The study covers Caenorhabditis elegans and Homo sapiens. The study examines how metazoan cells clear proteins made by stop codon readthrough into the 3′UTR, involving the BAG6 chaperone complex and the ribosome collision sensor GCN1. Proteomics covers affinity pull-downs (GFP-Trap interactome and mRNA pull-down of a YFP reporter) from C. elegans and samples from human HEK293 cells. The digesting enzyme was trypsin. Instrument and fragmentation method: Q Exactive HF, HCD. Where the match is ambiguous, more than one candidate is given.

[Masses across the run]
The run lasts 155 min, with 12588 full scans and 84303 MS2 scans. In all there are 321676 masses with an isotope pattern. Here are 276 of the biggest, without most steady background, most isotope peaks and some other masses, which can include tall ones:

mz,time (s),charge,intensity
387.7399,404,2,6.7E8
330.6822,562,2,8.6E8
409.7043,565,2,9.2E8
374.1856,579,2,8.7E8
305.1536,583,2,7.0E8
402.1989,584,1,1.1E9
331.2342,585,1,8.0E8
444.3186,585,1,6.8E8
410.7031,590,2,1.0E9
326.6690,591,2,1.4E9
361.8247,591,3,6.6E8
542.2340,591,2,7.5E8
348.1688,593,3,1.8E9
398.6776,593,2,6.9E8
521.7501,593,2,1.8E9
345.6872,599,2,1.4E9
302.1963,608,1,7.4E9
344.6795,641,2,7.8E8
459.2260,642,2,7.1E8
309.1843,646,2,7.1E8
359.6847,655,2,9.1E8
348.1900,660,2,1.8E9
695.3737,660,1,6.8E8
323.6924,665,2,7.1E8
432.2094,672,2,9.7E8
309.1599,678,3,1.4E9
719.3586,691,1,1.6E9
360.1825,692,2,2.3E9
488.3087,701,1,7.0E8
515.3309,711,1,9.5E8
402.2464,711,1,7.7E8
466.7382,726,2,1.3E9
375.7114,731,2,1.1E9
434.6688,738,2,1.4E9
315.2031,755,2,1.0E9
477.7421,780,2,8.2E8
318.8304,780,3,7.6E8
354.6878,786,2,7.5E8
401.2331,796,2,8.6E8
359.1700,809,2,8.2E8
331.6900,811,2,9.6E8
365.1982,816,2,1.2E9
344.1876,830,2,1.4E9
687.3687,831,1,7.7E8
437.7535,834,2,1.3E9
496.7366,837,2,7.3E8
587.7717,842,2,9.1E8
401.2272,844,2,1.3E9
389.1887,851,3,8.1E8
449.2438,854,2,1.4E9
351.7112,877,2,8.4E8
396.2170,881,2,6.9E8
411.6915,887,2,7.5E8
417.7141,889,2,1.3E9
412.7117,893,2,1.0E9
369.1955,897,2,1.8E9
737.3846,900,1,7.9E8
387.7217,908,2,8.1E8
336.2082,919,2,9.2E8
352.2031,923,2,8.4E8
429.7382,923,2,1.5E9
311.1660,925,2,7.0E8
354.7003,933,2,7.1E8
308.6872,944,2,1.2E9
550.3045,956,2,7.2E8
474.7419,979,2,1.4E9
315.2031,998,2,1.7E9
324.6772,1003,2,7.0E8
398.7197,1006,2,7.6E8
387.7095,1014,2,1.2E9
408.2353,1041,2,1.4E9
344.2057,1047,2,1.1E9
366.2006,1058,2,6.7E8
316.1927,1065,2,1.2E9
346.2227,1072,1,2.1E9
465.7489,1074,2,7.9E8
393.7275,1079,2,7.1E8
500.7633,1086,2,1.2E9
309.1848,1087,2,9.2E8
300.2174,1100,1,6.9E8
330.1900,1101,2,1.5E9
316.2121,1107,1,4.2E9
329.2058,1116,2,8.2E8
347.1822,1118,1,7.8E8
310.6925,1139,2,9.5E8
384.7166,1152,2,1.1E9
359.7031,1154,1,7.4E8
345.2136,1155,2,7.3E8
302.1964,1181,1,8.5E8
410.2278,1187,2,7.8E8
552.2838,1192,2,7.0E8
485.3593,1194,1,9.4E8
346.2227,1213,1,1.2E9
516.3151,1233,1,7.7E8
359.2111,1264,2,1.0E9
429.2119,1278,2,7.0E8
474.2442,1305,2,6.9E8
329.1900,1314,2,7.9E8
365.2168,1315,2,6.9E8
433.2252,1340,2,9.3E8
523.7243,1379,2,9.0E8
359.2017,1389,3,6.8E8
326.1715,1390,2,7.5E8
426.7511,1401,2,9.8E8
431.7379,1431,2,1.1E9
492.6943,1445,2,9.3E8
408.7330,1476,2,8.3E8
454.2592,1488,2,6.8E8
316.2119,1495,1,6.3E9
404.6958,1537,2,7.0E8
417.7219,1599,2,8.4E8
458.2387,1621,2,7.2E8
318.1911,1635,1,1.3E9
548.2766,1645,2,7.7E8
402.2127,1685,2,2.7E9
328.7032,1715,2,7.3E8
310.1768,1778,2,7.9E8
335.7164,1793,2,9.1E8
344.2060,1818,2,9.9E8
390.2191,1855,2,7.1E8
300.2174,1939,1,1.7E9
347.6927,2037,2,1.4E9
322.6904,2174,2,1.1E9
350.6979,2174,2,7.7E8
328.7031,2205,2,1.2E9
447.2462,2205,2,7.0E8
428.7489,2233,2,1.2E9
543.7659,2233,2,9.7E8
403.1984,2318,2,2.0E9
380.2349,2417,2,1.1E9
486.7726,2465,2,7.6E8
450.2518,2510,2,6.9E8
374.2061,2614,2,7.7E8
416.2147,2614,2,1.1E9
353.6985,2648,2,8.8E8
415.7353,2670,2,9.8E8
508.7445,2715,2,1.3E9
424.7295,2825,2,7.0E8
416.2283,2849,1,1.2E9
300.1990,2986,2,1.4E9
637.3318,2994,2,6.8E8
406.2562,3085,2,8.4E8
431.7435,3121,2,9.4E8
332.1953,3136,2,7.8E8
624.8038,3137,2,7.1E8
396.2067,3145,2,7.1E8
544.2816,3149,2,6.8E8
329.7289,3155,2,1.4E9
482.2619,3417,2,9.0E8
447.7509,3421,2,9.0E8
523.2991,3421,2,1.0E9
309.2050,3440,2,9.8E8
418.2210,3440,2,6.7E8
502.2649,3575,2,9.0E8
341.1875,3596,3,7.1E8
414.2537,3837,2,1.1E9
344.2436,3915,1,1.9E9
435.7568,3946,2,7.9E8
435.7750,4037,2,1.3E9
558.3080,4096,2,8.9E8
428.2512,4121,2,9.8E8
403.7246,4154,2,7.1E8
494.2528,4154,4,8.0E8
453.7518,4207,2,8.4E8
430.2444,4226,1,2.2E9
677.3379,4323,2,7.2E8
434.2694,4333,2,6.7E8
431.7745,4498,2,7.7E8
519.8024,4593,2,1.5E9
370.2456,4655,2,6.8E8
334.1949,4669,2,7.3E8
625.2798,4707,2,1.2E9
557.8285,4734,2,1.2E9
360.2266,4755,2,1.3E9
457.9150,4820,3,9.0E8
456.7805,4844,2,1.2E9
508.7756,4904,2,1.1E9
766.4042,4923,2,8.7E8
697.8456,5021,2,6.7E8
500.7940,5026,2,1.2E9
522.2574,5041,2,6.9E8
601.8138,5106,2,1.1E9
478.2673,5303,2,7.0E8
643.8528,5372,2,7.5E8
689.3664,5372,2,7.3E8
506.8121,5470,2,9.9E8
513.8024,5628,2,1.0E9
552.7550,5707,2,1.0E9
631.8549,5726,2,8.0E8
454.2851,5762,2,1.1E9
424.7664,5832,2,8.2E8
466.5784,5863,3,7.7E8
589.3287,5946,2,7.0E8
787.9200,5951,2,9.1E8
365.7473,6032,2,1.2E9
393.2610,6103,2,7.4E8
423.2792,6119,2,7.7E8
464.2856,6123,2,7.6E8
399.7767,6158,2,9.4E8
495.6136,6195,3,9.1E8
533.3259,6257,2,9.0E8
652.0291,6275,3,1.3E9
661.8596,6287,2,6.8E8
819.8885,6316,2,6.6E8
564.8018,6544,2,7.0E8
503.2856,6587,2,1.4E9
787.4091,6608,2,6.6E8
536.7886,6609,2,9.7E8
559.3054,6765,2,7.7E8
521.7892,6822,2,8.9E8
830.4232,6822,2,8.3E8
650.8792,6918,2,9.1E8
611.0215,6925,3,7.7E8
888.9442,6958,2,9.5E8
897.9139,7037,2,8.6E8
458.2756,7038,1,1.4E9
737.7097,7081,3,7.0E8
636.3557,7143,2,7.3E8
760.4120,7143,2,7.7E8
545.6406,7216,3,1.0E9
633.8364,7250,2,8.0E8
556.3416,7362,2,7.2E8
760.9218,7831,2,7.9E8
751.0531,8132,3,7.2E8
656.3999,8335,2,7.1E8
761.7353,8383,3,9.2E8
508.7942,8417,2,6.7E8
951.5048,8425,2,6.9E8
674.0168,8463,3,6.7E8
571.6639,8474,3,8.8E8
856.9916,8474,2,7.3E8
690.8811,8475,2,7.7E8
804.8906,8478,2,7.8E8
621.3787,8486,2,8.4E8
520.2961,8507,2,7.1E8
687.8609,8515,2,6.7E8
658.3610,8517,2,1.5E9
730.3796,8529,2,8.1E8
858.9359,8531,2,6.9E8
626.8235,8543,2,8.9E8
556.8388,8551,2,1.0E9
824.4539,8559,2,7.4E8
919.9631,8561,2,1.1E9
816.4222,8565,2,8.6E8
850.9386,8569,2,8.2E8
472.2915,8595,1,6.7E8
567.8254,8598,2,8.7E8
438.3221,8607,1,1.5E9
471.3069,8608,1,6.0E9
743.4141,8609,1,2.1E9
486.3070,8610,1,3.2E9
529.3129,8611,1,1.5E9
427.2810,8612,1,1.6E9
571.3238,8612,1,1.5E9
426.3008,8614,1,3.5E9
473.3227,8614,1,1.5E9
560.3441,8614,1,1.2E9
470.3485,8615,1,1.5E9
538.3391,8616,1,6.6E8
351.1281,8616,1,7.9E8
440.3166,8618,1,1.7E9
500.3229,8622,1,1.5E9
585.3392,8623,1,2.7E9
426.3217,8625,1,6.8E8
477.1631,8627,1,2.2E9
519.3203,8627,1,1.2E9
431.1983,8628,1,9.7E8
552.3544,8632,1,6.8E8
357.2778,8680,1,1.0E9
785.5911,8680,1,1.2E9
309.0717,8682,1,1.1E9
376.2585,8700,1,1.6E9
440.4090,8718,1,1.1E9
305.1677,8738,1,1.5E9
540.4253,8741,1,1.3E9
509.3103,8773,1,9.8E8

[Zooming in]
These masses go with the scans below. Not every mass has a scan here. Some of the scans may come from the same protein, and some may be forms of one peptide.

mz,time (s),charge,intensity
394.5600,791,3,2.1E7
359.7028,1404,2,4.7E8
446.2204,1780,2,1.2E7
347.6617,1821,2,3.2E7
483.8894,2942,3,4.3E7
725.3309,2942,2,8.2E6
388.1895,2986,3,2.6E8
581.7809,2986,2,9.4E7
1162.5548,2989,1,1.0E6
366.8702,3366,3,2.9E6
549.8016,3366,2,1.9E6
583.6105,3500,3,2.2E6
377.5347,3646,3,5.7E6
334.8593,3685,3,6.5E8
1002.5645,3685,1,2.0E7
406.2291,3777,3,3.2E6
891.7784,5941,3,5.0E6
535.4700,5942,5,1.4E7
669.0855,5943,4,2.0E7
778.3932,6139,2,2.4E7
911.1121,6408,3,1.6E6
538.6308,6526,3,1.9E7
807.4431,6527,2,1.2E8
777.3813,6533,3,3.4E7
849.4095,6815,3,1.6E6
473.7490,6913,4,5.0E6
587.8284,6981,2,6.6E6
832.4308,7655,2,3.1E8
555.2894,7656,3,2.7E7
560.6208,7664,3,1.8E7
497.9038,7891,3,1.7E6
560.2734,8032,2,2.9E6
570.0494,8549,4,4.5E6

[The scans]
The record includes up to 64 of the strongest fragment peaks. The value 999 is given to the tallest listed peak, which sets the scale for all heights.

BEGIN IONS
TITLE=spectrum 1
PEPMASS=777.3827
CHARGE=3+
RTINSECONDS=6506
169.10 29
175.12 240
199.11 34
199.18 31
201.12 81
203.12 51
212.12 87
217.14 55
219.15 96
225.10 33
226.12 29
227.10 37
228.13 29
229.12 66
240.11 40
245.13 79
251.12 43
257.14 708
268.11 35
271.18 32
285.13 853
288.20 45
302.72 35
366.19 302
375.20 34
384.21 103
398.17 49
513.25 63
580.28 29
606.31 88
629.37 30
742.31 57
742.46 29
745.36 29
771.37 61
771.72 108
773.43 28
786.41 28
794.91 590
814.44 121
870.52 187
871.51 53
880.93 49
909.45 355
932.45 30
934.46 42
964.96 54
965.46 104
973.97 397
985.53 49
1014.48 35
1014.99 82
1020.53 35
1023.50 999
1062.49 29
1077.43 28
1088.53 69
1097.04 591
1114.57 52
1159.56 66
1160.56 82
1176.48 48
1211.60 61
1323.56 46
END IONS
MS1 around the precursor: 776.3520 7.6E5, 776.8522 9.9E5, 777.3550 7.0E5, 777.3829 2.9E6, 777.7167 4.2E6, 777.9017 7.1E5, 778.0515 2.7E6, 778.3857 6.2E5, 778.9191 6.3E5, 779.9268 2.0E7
Peak assignments:
y(1): 175.12
y(2): 288.20
y(5): 629.37
y(6): 742.46
y(7): 870.52
y(13)(2+): 794.91
y(15)(2+): 880.93
y(16)(2+): 909.45
y(17)(2+): 973.97
y(18)(2+): 1023.50
y(19)(2+): 1097.04
b(2): 285.13
b(3): 384.21
b(4): 513.25
b(7): 742.31
y(2)-NH3: 271.18
y(13)-NH3(2+): 786.41
y(17)-H2O(2+): 964.96
y(17)-NH3(2+): 965.46
y(18)-NH3(2+): 1014.99
y(19)-NH3(2+): 1088.53
b(3)-H2O: 366.19
a(2): 257.14
parent-H2O(3+): 771.37
parent-NH3(3+): 771.72
int(VE-CO): 201.12
int(IN): 228.13
int(VE): 229.12
Putative peptide: HFVEGGDFGNREDQINNLLR (almost certain, 99%)
Source protein: Large ribosomal subunit protein uL30 (rpl-7, O01802)

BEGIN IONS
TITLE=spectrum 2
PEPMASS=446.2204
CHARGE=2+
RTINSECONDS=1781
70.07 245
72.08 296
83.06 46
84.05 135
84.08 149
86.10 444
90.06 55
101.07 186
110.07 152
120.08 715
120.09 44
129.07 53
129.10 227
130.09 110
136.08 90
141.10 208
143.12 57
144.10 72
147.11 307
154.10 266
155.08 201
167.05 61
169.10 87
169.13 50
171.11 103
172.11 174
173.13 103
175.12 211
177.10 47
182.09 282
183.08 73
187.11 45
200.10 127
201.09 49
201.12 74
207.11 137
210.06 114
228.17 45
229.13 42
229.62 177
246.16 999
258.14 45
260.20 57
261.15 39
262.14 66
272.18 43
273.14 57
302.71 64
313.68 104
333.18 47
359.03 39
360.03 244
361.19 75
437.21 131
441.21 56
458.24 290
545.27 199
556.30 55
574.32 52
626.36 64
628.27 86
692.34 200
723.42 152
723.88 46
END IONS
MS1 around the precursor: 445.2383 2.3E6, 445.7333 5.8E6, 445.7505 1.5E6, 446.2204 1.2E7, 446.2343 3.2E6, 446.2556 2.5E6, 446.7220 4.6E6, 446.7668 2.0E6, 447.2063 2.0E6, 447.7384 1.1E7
Peak assignments:
y(1): 175.12
y(2): 246.16
y(3): 361.19
y(4): 458.24
y(4)(2+): 229.62
y(5): 545.27
y(5)(2+): 273.14
y(6): 692.34
b(2): 200.10
y(2)-NH3: 229.13
y(4)-NH3: 441.21
b(2)-H2O: 182.09
b(2)-NH3: 183.08
b(6)-H2O: 628.27
a(1): 101.07
a(2): 172.11
parent-H2O(2+): 437.21
P immonium: 70.07
Q-NH3 immonium: 84.05
F immonium: 120.08
Putative peptide: QAFSPDAR (almost certain, 99%)
Source protein: rhomboid protease (rom-5, A0A6V7QZA6)

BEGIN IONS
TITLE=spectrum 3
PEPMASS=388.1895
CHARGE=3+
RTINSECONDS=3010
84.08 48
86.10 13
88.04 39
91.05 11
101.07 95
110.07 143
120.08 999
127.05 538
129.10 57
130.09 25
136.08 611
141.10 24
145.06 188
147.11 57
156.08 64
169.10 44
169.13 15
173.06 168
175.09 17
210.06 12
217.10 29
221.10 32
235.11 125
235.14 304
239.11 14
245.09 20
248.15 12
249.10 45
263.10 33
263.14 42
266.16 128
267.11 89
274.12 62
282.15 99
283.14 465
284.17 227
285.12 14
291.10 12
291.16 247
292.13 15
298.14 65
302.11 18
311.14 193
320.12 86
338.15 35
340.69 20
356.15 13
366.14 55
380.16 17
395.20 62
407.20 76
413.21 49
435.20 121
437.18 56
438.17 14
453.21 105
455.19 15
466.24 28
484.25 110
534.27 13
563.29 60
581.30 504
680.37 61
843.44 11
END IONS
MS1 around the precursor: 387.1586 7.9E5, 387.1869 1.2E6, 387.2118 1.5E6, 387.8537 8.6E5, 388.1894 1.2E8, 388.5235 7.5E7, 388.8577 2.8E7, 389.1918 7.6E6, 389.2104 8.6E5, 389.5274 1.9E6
Peak assignments:
y(1): 147.11
y(2): 284.17
y(3): 413.21
y(4): 484.25
y(5): 581.30
y(5)(2+): 291.16
y(6): 680.37
y(6)(2+): 340.69
y(7): 843.44
b(2): 173.06
b(3): 320.12
y(1)-H2O: 129.10
y(1)-NH3: 130.09
y(2)-H2O: 266.16
y(3)-H2O: 395.20
y(4)-H2O: 466.24
y(5)-H2O: 563.29
y(5)-H2O(2+): 282.15
b(3)-H2O: 302.11
a(2): 145.06
a(3): 292.13
int(PA-CO): 141.10
int(PA): 169.10
int(DF-CO): 235.11
int(YV-CO): 235.14
int(EH-CO): 239.11
int(EH-H2O): 249.10
int(DF): 263.10
int(YV): 263.14
int(EH): 267.11
int(FY-CO): 283.14
int(PAE): 298.14
int(FY): 311.14
int(AEH): 338.15
int(PAEH): 435.20
K-NH3 immonium: 84.08
D immonium: 88.04
H immonium: 110.07
F immonium: 120.08
Y immonium: 136.08
Putative peptide: GDFYVPAEHK (almost certain, 99%)
Source protein: Large ribosomal subunit protein uL30 (rpl-7, O01802)

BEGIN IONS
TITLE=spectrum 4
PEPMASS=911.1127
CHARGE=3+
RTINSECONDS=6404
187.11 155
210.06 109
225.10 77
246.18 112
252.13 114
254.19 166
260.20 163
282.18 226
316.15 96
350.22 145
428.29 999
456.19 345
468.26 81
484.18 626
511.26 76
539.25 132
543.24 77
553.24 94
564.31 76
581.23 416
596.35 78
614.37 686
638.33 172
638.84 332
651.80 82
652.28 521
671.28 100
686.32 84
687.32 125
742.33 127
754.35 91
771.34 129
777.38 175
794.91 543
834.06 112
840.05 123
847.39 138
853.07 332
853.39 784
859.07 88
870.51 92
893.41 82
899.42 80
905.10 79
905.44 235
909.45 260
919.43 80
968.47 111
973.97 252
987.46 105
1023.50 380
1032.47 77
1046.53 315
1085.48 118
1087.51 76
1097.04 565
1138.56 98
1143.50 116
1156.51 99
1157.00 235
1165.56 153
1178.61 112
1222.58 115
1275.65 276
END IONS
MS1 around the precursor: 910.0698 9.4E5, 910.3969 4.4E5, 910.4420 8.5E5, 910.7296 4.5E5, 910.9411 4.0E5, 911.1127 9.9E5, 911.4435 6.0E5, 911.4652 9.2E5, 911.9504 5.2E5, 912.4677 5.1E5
Peak assignments:
y(7): 870.51
y(13)(2+): 794.91
y(16)(2+): 909.45
y(17)(2+): 973.97
y(18)(2+): 1023.50
y(19)(2+): 1097.04
y(20)(2+): 1165.56
b(4): 539.25
b(5): 686.32
b(10): 1143.50
b(21)(2+): 1222.58
b(20)-H2O(2+): 1157.00
a(4): 511.26
parent-H2O(3+): 905.10
parent-NH3(3+): 905.44
Putative peptide: K(+58.01)TNHFVEGGDFGNREDQINNLLR (about even, 40%)
Source protein: Large ribosomal subunit protein uL30 (rpl-7, O01802), if the peptide is right

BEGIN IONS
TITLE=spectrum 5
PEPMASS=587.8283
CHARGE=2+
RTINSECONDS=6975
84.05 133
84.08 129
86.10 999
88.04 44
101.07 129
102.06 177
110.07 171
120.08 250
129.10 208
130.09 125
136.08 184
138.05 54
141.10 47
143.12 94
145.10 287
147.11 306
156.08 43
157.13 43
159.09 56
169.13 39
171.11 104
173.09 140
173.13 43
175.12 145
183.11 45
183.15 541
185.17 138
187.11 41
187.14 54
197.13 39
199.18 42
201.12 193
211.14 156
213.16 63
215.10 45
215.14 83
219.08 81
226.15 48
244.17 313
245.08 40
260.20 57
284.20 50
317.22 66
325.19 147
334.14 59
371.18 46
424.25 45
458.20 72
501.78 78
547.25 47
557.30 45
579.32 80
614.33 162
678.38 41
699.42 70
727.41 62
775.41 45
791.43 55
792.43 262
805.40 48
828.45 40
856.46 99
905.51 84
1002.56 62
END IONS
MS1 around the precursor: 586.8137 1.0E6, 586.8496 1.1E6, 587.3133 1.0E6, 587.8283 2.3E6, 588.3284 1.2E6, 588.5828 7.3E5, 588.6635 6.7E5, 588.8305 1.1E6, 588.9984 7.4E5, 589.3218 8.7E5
Peak assignments:
y(1): 147.11
y(3): 317.22
y(5): 579.32
y(6): 678.38
y(7): 792.43
y(8): 905.51
y(9): 1002.56
y(9)(2+): 501.78
b(2): 173.09
y(1)-H2O: 129.10
y(1)-NH3: 130.09
a(2): 145.10
int(PIN): 325.19
int(FDA): 334.14
int(PINV): 424.25
K-NH3 immonium: 84.08
L/I immonium: 86.10
D immonium: 88.04
F immonium: 120.08
Putative peptide: TAPINVFDAVK (almost certain, 99%)
Source protein: rhomboid protease (rom-5, A0A6V7QZA6)

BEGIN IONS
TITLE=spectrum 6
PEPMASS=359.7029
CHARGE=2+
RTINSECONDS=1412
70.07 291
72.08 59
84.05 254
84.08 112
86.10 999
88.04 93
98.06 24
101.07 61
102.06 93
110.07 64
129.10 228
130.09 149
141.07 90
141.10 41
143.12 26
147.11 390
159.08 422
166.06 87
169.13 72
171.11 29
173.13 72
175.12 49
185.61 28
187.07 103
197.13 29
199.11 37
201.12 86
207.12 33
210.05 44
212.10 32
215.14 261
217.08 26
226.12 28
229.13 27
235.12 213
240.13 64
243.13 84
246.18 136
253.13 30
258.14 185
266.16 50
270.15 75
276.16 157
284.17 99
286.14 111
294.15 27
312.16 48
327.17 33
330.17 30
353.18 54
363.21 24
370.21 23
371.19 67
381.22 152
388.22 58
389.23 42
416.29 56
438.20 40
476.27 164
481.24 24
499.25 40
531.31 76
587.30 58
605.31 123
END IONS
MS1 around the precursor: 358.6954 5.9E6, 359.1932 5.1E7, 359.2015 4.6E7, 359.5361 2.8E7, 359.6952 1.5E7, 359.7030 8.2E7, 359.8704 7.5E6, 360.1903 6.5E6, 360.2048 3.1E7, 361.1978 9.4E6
Peak assignments: none
Putative peptide: unidentified

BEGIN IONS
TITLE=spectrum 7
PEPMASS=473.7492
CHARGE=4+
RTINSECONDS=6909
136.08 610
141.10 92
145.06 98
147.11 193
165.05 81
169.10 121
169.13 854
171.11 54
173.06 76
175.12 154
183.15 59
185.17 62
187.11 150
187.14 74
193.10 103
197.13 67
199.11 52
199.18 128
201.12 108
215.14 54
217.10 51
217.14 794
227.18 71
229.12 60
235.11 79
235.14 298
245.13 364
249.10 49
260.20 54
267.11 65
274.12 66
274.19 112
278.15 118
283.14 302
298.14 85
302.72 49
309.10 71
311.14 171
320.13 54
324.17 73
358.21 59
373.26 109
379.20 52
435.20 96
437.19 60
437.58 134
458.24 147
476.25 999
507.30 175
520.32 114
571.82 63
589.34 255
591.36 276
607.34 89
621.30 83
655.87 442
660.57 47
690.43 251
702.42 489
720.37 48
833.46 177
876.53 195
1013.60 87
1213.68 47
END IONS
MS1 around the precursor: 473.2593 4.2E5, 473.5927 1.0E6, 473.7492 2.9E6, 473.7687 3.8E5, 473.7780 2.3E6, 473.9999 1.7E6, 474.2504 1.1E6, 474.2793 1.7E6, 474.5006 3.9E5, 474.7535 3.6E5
Compared with scan 3, this peptide measures about 729.42 Da heavier. Shared peaks include scan 3's b(2) and b(3). Moved by the same mass, divided by the ion's charge: that scan's y(1) to 876.53 (y(7) here), y(2) to 1013.60 (y(8) here), y(4) to 1213.68 (y(10) here), y(5)(2+) to 655.87 (y(11)(2+) here).
Peak assignments:
y(1): 175.12
y(2): 274.19
y(3): 373.26
y(4): 520.32
y(5): 591.36
y(6): 690.43
y(7): 876.53
y(8): 1013.60
y(8)(2+): 507.30
y(9)(2+): 571.82
y(10): 1213.68
y(10)(2+): 607.34
y(11)(2+): 655.87
y(11)(3+): 437.58
b(2): 173.06
b(3): 320.13
a(2): 145.06
int(PAE): 298.14
int(PAEH): 435.20
int(PAEHK(+58.01)): 621.30
int(PAEHK(+58.01)V): 720.37
Y immonium: 136.08
Putative peptide: GDFYVPAEHK(+58.01)VAFVVR (more likely than not, 75%)
Source protein: Large ribosomal subunit protein uL30 (rpl-7, O01802), if the peptide is right

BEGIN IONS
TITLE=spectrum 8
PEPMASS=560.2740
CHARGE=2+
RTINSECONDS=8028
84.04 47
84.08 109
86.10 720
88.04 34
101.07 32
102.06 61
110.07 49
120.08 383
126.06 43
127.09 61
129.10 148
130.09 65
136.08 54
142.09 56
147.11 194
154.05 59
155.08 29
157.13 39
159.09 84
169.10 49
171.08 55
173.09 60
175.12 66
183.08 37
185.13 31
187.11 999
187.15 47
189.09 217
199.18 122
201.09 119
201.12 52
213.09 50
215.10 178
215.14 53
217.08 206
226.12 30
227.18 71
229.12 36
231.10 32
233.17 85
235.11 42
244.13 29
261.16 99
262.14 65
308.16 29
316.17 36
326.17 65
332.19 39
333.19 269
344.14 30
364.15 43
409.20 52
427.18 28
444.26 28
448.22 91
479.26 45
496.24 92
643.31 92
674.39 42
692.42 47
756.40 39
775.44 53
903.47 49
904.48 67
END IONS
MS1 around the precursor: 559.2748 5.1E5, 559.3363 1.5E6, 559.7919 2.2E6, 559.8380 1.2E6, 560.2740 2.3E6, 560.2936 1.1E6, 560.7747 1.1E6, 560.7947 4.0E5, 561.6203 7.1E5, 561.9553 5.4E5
Peak assignments:
y(1): 147.11
y(2): 262.14
y(3): 409.20
y(4): 496.24
y(5): 643.31
y(6): 756.40
y(7): 903.47
b(2): 217.08
b(3): 364.15
y(1)-H2O: 129.10
y(1)-NH3: 130.09
y(2)-H2O: 244.13
a(2): 189.09
E-H2O immonium: 84.04
K-NH3 immonium: 84.08
L/I immonium: 86.10
D immonium: 88.04
E immonium: 102.06
F immonium: 120.08
Putative peptide: SEFLFSFDK (almost certain, 99%)
Source protein: Transcription factor dpl-1 (dpl-1, Q22703)

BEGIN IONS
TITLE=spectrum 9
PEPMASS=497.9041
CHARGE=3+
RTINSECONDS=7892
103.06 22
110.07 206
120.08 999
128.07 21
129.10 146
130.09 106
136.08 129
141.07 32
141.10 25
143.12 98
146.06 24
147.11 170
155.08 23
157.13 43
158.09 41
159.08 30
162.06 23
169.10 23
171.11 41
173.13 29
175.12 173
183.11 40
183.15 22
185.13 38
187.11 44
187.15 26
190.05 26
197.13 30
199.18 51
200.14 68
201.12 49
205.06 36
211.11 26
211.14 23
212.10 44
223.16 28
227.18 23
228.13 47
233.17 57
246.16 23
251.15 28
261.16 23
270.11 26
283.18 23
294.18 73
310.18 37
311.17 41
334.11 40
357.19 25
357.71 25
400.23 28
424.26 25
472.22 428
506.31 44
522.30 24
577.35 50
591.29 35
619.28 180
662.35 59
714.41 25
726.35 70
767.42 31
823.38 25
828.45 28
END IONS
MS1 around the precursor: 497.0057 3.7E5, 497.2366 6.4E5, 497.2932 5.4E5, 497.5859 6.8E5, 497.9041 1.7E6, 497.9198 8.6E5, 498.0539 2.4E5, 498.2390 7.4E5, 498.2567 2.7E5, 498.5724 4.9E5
Peak assignments:
y(1): 147.11
y(2): 294.18
y(3)(2+): 197.13
y(4): 522.30
y(6): 726.35
b(3): 357.19
b(4): 472.22
b(5): 619.28
b(7): 823.38
y(1)-H2O: 129.10
y(1)-NH3: 130.09
y(6)-CH4SO: 662.35
a(5): 591.29
int(GM(+15.99)): 205.06
int(GM(+15.99)E): 334.11
F immonium: 120.08
Putative peptide: READFFGM(+15.99)EVFK (almost certain, 99%)
Source protein: BTB domain-containing protein (CELE_F46G10.1, Q20476)

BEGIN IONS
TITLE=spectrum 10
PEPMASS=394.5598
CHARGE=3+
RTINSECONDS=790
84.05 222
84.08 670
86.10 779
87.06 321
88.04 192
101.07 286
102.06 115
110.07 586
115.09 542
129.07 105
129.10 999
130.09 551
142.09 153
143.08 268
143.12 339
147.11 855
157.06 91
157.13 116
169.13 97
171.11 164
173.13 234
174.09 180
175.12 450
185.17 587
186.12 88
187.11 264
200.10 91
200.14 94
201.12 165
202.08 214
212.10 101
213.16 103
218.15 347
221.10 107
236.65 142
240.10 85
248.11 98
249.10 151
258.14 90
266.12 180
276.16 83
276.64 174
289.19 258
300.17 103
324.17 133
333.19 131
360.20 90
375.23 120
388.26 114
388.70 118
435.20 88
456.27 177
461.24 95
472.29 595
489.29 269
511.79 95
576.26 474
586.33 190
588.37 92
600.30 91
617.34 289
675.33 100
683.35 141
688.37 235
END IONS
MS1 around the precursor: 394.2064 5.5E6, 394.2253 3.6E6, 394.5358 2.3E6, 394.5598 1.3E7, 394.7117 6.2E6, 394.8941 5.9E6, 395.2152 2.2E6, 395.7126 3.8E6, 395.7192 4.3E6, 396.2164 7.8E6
Peak assignments:
y(1): 147.11
y(2): 218.15
y(3): 289.19
y(4): 388.26
y(6): 588.37
y(8)(2+): 456.27
b(2): 143.08
y(1)-H2O: 129.10
y(1)-NH3: 130.09
y(2)-H2O: 200.14
y(2)-NH3: 201.12
y(9)-NH3(2+): 511.79
b(7)-H2O(2+): 388.70
a(2): 115.09
Q-NH3 immonium: 84.05
K-NH3 immonium: 84.08
Q immonium: 101.07
H immonium: 110.07
Putative peptide: AAQHK(+58.01)VTVAAK (more likely than not, 75%)
Source protein: Large ribosomal subunit protein uL30 (rpl-7, O01802), if the peptide is right

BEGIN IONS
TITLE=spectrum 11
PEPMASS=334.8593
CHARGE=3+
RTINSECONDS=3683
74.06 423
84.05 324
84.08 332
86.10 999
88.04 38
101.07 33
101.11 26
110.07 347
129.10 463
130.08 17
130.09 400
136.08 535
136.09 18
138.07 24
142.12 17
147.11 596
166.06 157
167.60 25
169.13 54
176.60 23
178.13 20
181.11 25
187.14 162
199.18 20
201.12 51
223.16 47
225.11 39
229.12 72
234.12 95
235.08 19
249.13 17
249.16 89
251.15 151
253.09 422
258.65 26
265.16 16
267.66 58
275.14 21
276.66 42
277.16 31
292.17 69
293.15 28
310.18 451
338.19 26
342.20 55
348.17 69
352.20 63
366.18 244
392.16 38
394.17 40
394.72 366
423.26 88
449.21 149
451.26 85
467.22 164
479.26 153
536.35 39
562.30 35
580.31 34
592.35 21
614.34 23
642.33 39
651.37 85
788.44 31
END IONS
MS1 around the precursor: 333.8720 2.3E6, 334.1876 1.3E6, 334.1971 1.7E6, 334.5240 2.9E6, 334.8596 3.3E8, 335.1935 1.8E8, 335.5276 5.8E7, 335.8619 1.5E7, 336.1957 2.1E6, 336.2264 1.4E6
Peak assignments:
y(1): 147.11
y(1)(2+): 74.06
y(2): 310.18
y(3): 423.26
y(4): 536.35
y(5): 651.37
y(6): 788.44
y(6)(2+): 394.72
y(7)(2+): 451.26
b(3): 352.20
b(3)(2+): 176.60
b(4): 467.22
b(5): 580.31
y(1)-H2O: 129.10
y(1)-NH3: 130.09
y(2)-H2O: 292.17
y(2)-NH3: 293.15
b(3)-H2O(2+): 167.60
b(4)-H2O: 449.21
b(4)-H2O(2+): 225.11
b(5)-H2O: 562.30
a(2): 187.14
int(DL-CO): 201.12
int(IH-CO): 223.16
int(DL): 229.12
int(IH): 251.15
int(HD): 253.09
int(DLL): 342.20
int(IHD): 366.18
int(IHDL): 479.26
K-NH3 immonium: 84.08
L/I immonium: 86.10
D immonium: 88.04
K immonium: 101.11
H immonium: 110.07
Y immonium: 136.08
Putative peptide: TIHDLLYK (almost certain, 99%)
Source protein: Large ribosomal subunit protein uL30 (rpl-7, O01802)

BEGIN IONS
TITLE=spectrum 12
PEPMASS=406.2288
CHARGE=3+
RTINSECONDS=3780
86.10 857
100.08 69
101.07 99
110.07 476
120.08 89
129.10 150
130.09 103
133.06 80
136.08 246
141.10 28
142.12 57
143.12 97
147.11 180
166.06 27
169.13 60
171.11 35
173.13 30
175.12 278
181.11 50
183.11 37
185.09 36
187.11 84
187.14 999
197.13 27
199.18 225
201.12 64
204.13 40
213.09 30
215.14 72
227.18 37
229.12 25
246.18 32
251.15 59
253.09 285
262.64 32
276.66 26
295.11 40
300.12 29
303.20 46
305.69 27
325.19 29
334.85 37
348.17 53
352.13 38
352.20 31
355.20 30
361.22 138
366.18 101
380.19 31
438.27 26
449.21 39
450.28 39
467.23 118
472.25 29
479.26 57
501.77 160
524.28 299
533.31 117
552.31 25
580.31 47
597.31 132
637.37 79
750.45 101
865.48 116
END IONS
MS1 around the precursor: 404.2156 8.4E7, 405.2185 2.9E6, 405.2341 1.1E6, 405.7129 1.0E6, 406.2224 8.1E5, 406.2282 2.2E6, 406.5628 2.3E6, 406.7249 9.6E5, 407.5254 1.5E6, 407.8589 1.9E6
Against scan 11, the neutral mass is about 214.11 Da heavier. The peaks in common include scan 11's b(3), b(4) and b(5). Shifted by that mass: that scan's y(1) to 361.22 (y(2) here), y(2) to 524.28 (y(3) here), y(3) to 637.37 (y(4) here), y(4) to 750.45 (y(5) here), y(5) to 865.48 (y(6) here).
Peak assignments:
y(1): 175.12
y(2): 361.22
y(3): 524.28
y(3)(2+): 262.64
y(4): 637.37
y(5): 750.45
y(6): 865.48
y(7)(2+): 501.77
y(7)(3+): 334.85
b(2): 215.14
b(3): 352.20
b(4): 467.23
b(5): 580.31
b(2)-H2O: 197.13
b(4)-H2O: 449.21
a(2): 187.14
a(5): 552.31
int(LL-CO): 199.18
int(DL-CO): 201.12
int(LL): 227.18
int(DL): 229.12
int(IH): 251.15
int(HD): 253.09
int(IHD): 366.18
int(IHDL): 479.26
L/I immonium: 86.10
H immonium: 110.07
Y immonium: 136.08
Putative peptide: TIHDLLYK(+58.01)R (more likely than not, 75%)
Source protein: Large ribosomal subunit protein uL30 (rpl-7, O01802), if the peptide is right

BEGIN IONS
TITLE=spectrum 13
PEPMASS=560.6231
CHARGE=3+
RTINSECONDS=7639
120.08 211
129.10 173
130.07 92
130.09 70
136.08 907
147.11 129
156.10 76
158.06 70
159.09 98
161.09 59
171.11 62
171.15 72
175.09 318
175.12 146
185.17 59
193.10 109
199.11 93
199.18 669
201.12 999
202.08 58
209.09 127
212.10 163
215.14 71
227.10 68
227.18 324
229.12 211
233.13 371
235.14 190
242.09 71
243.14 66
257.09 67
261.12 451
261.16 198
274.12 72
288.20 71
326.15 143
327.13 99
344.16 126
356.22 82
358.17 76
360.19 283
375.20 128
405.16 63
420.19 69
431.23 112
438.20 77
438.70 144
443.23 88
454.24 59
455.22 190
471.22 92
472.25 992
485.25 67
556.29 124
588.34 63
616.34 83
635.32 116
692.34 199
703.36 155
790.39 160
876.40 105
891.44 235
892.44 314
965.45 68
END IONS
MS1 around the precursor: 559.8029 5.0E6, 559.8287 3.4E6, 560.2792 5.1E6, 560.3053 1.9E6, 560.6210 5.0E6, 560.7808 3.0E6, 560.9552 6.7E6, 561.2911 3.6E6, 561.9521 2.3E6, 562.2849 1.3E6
Peak assignments:
y(1): 147.11
y(2): 261.16
y(3): 375.20
y(4): 472.25
y(5): 635.32
y(6): 692.34
y(8): 965.45
b(2): 227.18
b(3): 356.22
b(5): 616.34
y(1)-H2O: 129.10
y(1)-NH3: 130.09
y(3)-NH3: 358.17
y(4)-H2O: 454.24
y(4)-NH3: 455.22
a(2): 199.18
a(5): 588.34
int(PNN): 326.15
int(PYV): 360.19
int(PYVA): 431.23
Y immonium: 136.08
W immonium: 159.09
Putative peptide: IIEPYVAW(+15.99)GYPNNK (more likely than not, 75%)
Source protein: Large ribosomal subunit protein uL30 (rpl-7, O01802), if the peptide is right

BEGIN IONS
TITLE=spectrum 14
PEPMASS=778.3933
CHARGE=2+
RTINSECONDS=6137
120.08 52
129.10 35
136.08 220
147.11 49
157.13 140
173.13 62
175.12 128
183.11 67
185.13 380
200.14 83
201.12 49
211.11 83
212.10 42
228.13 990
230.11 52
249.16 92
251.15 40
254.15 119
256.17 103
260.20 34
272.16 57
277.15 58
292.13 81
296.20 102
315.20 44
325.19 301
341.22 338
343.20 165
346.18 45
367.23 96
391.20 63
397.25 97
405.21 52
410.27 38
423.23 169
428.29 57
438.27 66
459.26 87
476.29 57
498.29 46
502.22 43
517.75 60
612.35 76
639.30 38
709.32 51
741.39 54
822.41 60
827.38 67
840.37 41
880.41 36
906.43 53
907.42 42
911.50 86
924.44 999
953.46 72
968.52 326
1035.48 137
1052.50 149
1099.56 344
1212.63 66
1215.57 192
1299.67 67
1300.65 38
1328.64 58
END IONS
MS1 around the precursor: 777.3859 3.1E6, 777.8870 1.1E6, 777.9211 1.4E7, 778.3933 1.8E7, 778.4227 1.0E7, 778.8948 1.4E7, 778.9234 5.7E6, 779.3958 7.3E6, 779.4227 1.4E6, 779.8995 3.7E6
Peak assignments:
y(1): 175.12
y(3): 423.23
y(5): 639.30
y(7): 827.38
y(8): 924.44
y(9): 1052.50
y(10): 1215.57
y(11): 1328.64
b(2): 228.13
b(3): 341.22
y(8)-H2O: 906.43
y(8)-NH3: 907.42
y(9)-NH3: 1035.48
y(9)-H2O(2+): 517.75
b(2)-NH3: 211.11
a(2): 200.14
int(LY-CO): 249.16
int(LY): 277.15
int(YQ): 292.13
int(NLY): 391.20
int(LYQ): 405.21
F immonium: 120.08
Y immonium: 136.08
Putative peptide: LNLYQPSTTDTFR (almost certain, 99%)
Source protein: Glucosidase 2 subunit beta (CELE_ZK1307.8, G5EC87)

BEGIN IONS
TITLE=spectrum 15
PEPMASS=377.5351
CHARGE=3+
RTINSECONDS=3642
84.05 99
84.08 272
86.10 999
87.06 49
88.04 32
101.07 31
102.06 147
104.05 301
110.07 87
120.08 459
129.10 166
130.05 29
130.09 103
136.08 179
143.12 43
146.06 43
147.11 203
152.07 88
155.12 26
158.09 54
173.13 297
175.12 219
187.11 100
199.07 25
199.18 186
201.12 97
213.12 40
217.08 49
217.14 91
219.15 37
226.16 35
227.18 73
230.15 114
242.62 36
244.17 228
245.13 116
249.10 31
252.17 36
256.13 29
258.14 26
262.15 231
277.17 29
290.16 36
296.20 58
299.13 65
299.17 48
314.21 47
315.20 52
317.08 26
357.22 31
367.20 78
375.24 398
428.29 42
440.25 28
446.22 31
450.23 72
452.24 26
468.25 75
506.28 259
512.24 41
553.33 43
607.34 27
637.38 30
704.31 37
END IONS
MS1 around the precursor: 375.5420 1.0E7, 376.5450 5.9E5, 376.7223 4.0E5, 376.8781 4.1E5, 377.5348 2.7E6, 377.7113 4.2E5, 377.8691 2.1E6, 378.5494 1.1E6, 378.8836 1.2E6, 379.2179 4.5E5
Peak assignments: none
Putative peptide: unidentified

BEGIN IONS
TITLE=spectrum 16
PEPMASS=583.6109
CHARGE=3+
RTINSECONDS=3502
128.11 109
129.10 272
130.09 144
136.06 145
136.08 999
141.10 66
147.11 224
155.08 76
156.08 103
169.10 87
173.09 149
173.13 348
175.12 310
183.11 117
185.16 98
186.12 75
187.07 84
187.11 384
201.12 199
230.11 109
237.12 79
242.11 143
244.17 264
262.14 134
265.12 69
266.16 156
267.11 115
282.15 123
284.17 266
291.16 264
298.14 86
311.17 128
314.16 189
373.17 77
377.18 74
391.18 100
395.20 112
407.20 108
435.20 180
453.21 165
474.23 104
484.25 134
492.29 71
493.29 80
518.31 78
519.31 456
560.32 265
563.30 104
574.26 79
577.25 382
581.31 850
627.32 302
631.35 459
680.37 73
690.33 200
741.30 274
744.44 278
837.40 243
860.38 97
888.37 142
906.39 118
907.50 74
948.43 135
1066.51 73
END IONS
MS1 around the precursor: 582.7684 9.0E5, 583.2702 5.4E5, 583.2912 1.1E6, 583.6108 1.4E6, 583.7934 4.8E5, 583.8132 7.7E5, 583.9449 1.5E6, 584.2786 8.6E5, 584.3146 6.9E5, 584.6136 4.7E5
Peak assignments:
y(1): 147.11
y(2): 284.17
y(4): 484.25
y(5): 581.31
y(5)(2+): 291.16
y(6): 680.37
b(8): 906.39
y(1)-H2O: 129.10
y(1)-NH3: 130.09
y(2)-H2O: 266.16
y(3)-H2O: 395.20
y(5)-H2O: 563.30
y(5)-H2O(2+): 282.15
b(7)-H2O: 741.30
b(8)-H2O: 888.37
a(2): 173.09
int(PAE): 298.14
int(PAEH): 435.20
Y immonium: 136.08
Putative peptide: EAEAK(+58.01)GDFYVPAEHK (less likely, 35%)
Source protein: Large ribosomal subunit protein uL30 (rpl-7, O01802), if the peptide is right

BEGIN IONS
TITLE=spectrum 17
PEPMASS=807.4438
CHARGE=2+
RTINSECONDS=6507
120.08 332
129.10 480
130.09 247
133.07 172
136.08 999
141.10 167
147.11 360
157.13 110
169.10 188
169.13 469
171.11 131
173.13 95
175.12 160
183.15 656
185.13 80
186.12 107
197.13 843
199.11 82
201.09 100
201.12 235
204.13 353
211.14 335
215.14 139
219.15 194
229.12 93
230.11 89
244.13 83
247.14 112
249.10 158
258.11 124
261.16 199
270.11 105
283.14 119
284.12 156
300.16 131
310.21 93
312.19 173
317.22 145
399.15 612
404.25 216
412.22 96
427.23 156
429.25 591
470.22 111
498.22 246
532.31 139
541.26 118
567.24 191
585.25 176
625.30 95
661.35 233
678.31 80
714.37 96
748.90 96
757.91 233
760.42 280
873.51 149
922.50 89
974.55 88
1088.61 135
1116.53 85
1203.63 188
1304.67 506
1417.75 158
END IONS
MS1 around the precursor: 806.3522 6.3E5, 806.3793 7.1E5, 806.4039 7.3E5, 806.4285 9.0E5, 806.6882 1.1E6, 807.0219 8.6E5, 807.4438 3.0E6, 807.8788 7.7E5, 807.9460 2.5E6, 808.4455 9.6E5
Peak assignments:
y(1): 147.11
y(2): 204.13
y(3): 317.22
y(4): 404.25
y(5): 532.31
y(6): 661.35
y(7): 760.42
y(8): 873.51
y(9): 974.55
y(10): 1088.61
y(11): 1203.63
y(12): 1304.67
y(13): 1417.75
y(14)(2+): 757.91
b(2): 197.13
b(3): 310.21
y(1)-H2O: 129.10
y(1)-NH3: 130.09
y(2)-H2O: 186.12
y(14)-H2O(2+): 748.90
a(2): 169.13
int(PIT): 312.19
int(PITDN): 541.26
Putative peptide: VPITDNTIVEQSLGK (almost certain, 99%)
Source protein: Large ribosomal subunit protein uL30 (rpl-7, O01802)

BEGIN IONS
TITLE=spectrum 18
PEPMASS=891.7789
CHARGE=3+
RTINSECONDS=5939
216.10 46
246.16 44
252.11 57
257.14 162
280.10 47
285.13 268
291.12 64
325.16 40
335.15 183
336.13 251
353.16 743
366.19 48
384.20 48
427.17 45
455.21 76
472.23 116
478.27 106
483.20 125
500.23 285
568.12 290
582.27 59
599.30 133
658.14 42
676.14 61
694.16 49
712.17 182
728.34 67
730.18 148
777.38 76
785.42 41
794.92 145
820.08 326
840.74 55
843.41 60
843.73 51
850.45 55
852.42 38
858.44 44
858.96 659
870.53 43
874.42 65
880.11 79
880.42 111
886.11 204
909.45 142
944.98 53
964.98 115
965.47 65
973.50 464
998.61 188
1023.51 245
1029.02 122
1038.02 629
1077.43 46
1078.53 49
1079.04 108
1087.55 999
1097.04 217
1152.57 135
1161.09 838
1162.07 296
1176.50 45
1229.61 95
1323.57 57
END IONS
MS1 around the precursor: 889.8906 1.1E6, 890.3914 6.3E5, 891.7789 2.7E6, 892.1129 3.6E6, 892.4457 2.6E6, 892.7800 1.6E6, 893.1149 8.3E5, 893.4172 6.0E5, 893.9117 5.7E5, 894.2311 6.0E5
Peak assignments:
y(8): 998.61
y(13)(2+): 785.42
y(14)(2+): 858.96
y(16)(2+): 944.98
y(17)(2+): 973.50
y(18)(2+): 1038.02
y(19)(2+): 1087.55
y(20)(2+): 1161.09
y(21)(2+): 1229.61
y(21)(3+): 820.08
b(2): 216.10
b(3): 353.16
b(4): 500.23
b(5): 599.30
b(6): 728.34
y(14)-NH3(2+): 850.45
y(17)-NH3(2+): 964.98
y(18)-H2O(2+): 1029.02
y(19)-NH3(2+): 1079.04
y(20)-NH3(2+): 1152.57
b(3)-H2O: 335.15
b(3)-NH3: 336.13
b(4)-NH3: 483.20
b(5)-NH3: 582.27
a(3): 325.16
a(4): 472.23
parent-NH3(3+): 886.11
int(NH): 252.11
int(HF-CO): 257.14
int(HF): 285.13
int(HFV): 384.20
Putative peptide: TNHFVEGGDFGNREDQINNLLRK (highly likely, 90%)
Source protein: Large ribosomal subunit protein uL30 (rpl-7, O01802)

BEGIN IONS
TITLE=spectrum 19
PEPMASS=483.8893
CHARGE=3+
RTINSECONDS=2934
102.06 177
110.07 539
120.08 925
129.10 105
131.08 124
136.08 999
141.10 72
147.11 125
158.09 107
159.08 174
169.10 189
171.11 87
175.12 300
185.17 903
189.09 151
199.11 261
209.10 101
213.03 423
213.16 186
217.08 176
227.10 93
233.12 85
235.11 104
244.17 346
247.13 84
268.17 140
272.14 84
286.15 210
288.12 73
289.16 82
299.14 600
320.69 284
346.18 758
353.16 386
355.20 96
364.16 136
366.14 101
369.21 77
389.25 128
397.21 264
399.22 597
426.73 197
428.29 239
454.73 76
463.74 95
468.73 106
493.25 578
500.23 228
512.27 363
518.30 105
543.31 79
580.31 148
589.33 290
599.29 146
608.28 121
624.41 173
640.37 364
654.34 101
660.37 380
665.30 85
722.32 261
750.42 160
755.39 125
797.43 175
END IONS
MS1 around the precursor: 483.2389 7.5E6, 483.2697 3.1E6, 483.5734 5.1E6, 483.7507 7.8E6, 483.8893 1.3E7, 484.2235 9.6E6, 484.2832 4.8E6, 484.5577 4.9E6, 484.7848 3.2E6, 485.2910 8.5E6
Compared with scan 18, the neutral mass is about 1223.67 Da lighter. Recurring here: scan 18's b(3), b(4) and b(5). Shifted by that mass, divided by the ion's charge: scan 18's y(14)(2+) to 247.13 (y(4)(2+) here).
Peak assignments:
y(1): 175.12
y(2): 289.16
y(3): 346.18
y(4): 493.25
y(4)(2+): 247.13
y(5): 608.28
y(6): 665.30
y(7): 722.32
b(3): 353.16
b(4): 500.23
b(5): 599.29
y(1)-NH3: 158.09
y(2)-NH3: 272.14
E immonium: 102.06
H immonium: 110.07
F immonium: 120.08
Putative peptide: TNHFVEGGDFGNR (almost certain, 99%)
Source protein: Large ribosomal subunit protein uL30 (rpl-7, O01802)

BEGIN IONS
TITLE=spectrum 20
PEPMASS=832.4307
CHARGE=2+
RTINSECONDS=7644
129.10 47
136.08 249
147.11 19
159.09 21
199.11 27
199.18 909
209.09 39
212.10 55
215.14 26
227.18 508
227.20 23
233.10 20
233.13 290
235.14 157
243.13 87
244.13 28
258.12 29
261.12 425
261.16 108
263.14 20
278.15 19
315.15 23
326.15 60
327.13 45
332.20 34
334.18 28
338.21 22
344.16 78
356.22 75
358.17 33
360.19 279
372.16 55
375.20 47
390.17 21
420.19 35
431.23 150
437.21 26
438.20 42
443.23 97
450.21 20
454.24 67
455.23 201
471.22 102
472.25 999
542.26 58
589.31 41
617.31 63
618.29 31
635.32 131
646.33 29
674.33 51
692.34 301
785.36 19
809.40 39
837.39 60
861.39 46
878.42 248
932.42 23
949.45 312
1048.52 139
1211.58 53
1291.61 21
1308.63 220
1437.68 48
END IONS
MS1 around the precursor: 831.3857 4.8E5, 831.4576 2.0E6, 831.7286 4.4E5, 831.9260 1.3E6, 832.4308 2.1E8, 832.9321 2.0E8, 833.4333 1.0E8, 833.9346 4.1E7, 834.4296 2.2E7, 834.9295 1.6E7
Peak assignments:
y(1): 147.11
y(2): 261.16
y(3): 375.20
y(4): 472.25
y(5): 635.32
y(6): 692.34
y(7): 878.42
y(8): 949.45
y(9): 1048.52
y(10): 1211.58
y(11): 1308.63
y(12): 1437.68
b(2): 227.18
b(3): 356.22
y(1)-H2O: 129.10
y(2)-NH3: 244.13
y(3)-NH3: 358.17
y(4)-H2O: 454.24
y(4)-NH3: 455.23
y(5)-NH3: 618.29
y(7)-NH3: 861.39
y(8)-NH3: 932.42
y(11)-NH3: 1291.61
b(3)-H2O: 338.21
a(2): 199.18
int(PN): 212.10
int(IE-CO): 215.14
int(PY-CO): 233.13
int(YV-CO): 235.14
int(IE): 243.13
int(AW): 258.12
int(PY): 261.12
int(YV): 263.14
int(AWG): 315.15
int(PNN): 326.15
int(YVA): 334.18
int(PYV): 360.19
int(EPY-H2O): 372.16
int(EPY): 390.17
int(PYVA): 431.23
int(PYVAW): 617.31
int(PYVAWG): 674.33
Y immonium: 136.08
W immonium: 159.09
Putative peptide: IIEPYVAWGYPNNK (almost certain, 99%)
Source protein: Large ribosomal subunit protein uL30 (rpl-7, O01802)

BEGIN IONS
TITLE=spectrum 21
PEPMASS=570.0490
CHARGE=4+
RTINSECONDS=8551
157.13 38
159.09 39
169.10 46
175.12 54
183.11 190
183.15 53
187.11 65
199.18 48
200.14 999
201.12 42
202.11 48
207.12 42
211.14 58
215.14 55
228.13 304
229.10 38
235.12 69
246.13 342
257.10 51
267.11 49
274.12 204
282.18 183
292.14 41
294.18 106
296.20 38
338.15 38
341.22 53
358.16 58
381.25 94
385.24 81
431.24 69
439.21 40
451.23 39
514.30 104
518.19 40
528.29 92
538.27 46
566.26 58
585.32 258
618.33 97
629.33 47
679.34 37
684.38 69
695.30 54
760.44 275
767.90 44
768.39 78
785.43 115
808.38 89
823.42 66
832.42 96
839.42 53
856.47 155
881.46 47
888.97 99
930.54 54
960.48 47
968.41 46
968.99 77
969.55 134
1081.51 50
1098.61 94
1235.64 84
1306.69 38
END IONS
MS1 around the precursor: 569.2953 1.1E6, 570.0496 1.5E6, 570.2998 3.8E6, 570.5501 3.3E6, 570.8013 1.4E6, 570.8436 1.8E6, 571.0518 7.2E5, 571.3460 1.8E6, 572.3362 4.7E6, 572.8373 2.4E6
Peak assignments:
y(2): 294.18
y(3): 431.24
y(4): 528.29
y(5): 585.32
y(6): 684.38
y(7): 785.43
y(8): 856.47
y(9): 969.55
y(10): 1098.61
y(11): 1235.64
y(11)(2+): 618.33
y(12): 1306.69
y(14)(2+): 767.90
y(15)(2+): 832.42
y(16)(2+): 888.97
y(17)(2+): 968.99
b(2): 228.13
b(3): 341.22
y(15)-H2O(2+): 823.42
y(17)-NH3(2+): 960.48
a(2): 200.14
int(TV-H2O): 183.11
int(TV): 201.12
int(PH-CO): 207.12
int(PH): 235.12
int(IC(+57.02)-CO): 246.13
int(HE): 267.11
int(IC(+57.02)): 274.12
int(GPH): 292.14
int(AHE): 338.15
int(LED): 358.16
int(GPHF): 439.21
int(LAHE): 451.23
int(C(+57.02)LED): 518.19
Putative peptide: NIIC(+57.02)LEDLAHEIATVGPHFK (almost certain, 99%)
Source protein: Large ribosomal subunit protein uL30 (rpl-7, O01802)

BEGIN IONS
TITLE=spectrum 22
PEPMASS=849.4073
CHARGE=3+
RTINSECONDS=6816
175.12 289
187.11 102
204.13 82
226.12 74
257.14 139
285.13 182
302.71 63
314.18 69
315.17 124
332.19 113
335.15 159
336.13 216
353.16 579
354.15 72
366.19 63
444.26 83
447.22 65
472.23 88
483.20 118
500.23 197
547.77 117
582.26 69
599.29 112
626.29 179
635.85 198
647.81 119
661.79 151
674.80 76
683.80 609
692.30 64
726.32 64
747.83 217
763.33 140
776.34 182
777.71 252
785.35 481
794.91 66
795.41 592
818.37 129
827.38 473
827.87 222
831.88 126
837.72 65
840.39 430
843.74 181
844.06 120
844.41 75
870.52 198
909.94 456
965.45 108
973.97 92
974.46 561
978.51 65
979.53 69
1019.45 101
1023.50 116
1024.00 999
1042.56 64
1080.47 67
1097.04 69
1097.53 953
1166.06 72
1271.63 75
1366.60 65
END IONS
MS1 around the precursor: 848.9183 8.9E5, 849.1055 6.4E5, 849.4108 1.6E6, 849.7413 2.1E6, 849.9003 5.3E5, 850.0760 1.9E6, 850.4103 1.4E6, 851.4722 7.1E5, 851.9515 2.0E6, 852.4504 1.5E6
Against scan 18, this peptide measures about 127.11 Da lighter. The peaks in common include that scan's b(3), b(4) and b(5). Moved by the same mass, divided by the ion's charge: that scan's y(14)(2+) to 795.41 (y(13)(2+) here), y(17)(2+) to 909.94 (y(16)(2+) here), y(18)(2+) to 974.46 (y(17)(2+) here), y(19)(2+) to 1024.00 (y(18)(2+) here), y(20)(2+) to 1097.53 (y(19)(2+) here).
Peak assignments:
y(1): 175.12
y(7): 870.52
y(10)(2+): 635.85
y(13)(2+): 795.41
y(16)(2+): 909.94
y(17)(2+): 974.46
y(18)(2+): 1024.00
y(19)(2+): 1097.53
y(20)(2+): 1166.06
y(20)(3+): 777.71
b(3): 353.16
b(4): 500.23
b(5): 599.29
y(14)-NH3(2+): 844.41
y(17)-H2O(2+): 965.45
b(3)-H2O: 335.15
b(3)-NH3: 336.13
b(4)-NH3: 483.20
b(5)-NH3: 582.26
a(4): 472.23
parent-NH3(3+): 843.74
int(HF-CO): 257.14
int(HF): 285.13
Putative peptide: TNHFVEGGDFGN(+0.98)REDQINNLLR (highly likely, 90%)
Source protein: Large ribosomal subunit protein uL30 (rpl-7, O01802)

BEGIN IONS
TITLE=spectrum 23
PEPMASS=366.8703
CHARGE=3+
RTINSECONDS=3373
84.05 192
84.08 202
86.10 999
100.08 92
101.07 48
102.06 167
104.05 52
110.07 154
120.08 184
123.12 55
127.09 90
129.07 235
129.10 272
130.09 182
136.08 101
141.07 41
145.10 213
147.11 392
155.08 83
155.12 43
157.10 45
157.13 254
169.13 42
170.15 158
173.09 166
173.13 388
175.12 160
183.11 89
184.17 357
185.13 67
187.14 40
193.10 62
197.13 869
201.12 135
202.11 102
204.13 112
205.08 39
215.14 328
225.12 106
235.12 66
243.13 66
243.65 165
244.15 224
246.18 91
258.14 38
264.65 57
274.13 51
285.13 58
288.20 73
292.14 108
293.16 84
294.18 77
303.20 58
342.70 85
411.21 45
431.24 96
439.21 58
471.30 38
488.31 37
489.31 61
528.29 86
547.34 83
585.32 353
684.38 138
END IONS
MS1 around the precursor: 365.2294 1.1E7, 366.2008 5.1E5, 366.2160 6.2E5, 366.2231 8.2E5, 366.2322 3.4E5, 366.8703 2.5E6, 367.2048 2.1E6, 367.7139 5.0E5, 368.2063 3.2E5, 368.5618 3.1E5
Compared with scan 21, this peptide measures about 1178.58 Da lighter. Shared peaks include scan 21's y(2), y(3), y(4), y(5) and y(6).
Peak assignments:
y(1): 147.11
y(2): 294.18
y(3): 431.24
y(4): 528.29
y(4)(2+): 264.65
y(5): 585.32
y(5)(2+): 293.16
y(6): 684.38
y(6)(2+): 342.70
b(2): 243.13
y(1)-H2O: 129.10
y(1)-NH3: 130.09
b(2)-H2O: 225.12
a(1): 102.06
a(2): 215.14
int(TVG): 258.14
int(GPH): 292.14
int(GPHF): 439.21
E-H2O immonium: 84.05
K-NH3 immonium: 84.08
L/I immonium: 86.10
H immonium: 110.07
F immonium: 120.08
Putative peptide: EIATVGPHFK (almost certain, 99%)
Source protein: Large ribosomal subunit protein uL30 (rpl-7, O01802)

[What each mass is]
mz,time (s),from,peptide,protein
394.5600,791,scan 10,AAQHK(+58.01)VTVAAK (uncertain),"rpl-7, if the peptide is right"
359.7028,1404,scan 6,unknown,-
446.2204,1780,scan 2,QAFSPDAR,rom-5
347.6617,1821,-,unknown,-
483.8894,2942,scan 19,TNHFVEGGDFGNR,rpl-7
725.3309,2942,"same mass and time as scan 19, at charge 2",TNHFVEGGDFGNR,rpl-7
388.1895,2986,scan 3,GDFYVPAEHK,rpl-7
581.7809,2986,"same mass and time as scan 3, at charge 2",GDFYVPAEHK,rpl-7
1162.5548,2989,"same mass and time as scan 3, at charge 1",GDFYVPAEHK,rpl-7
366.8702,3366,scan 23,EIATVGPHFK,rpl-7
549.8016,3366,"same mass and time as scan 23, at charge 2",EIATVGPHFK,rpl-7
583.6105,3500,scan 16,EAEAK(+58.01)GDFYVPAEHK (only a guess),"rpl-7, if the peptide is right"
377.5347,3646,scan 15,unknown,-
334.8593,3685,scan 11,TIHDLLYK,rpl-7
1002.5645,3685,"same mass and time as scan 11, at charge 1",TIHDLLYK,rpl-7
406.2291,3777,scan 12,TIHDLLYK(+58.01)R (uncertain),"rpl-7, if the peptide is right"
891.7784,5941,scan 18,TNHFVEGGDFGNREDQINNLLRK,rpl-7
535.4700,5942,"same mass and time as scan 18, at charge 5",TNHFVEGGDFGNREDQINNLLRK,rpl-7
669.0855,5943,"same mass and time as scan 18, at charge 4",TNHFVEGGDFGNREDQINNLLRK,rpl-7
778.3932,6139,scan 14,LNLYQPSTTDTFR,Glucosidase 2 subunit beta (G5EC87)
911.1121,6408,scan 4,K(+58.01)TNHFVEGGDFGNREDQINNLLR (only a guess),"rpl-7, if the peptide is right"
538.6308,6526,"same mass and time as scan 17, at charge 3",VPITDNTIVEQSLGK,rpl-7
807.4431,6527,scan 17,VPITDNTIVEQSLGK,rpl-7
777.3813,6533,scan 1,HFVEGGDFGNREDQINNLLR,rpl-7
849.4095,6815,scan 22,TNHFVEGGDFGN(+0.98)REDQINNLLR,rpl-7
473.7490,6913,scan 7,GDFYVPAEHK(+58.01)VAFVVR (uncertain),"rpl-7, if the peptide is right"
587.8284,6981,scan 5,TAPINVFDAVK,rom-5
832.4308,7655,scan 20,IIEPYVAWGYPNNK,rpl-7
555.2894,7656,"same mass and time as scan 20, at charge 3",IIEPYVAWGYPNNK,rpl-7
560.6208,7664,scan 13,IIEPYVAW(+15.99)GYPNNK (uncertain),"rpl-7, if the peptide is right"
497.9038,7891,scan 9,READFFGM(+15.99)EVFK,BTB domain-containing protein (Q20476)
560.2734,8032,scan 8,SEFLFSFDK,dpl-1
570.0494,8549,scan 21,NIIC(+57.02)LEDLAHEIATVGPHFK,rpl-7

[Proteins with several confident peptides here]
- Scans 1, 3, 11, 17, 18, 19, 20, 21, 22 and 23: 10 peptides of Large ribosomal subunit protein uL30 (rpl-7, O01802). These scans cover residues 75-84, 131-152, 163-177, 179-198 and 220-242 of its 244 residues. Scans 4, 7, 10, 12, 13 and 16 may belong here too.
- Scans 2 and 5: 2 peptides of rhomboid protease (rom-5, A0A6V7QZA6). These scans cover residues 50-57 and 97-107 of its 333 residues.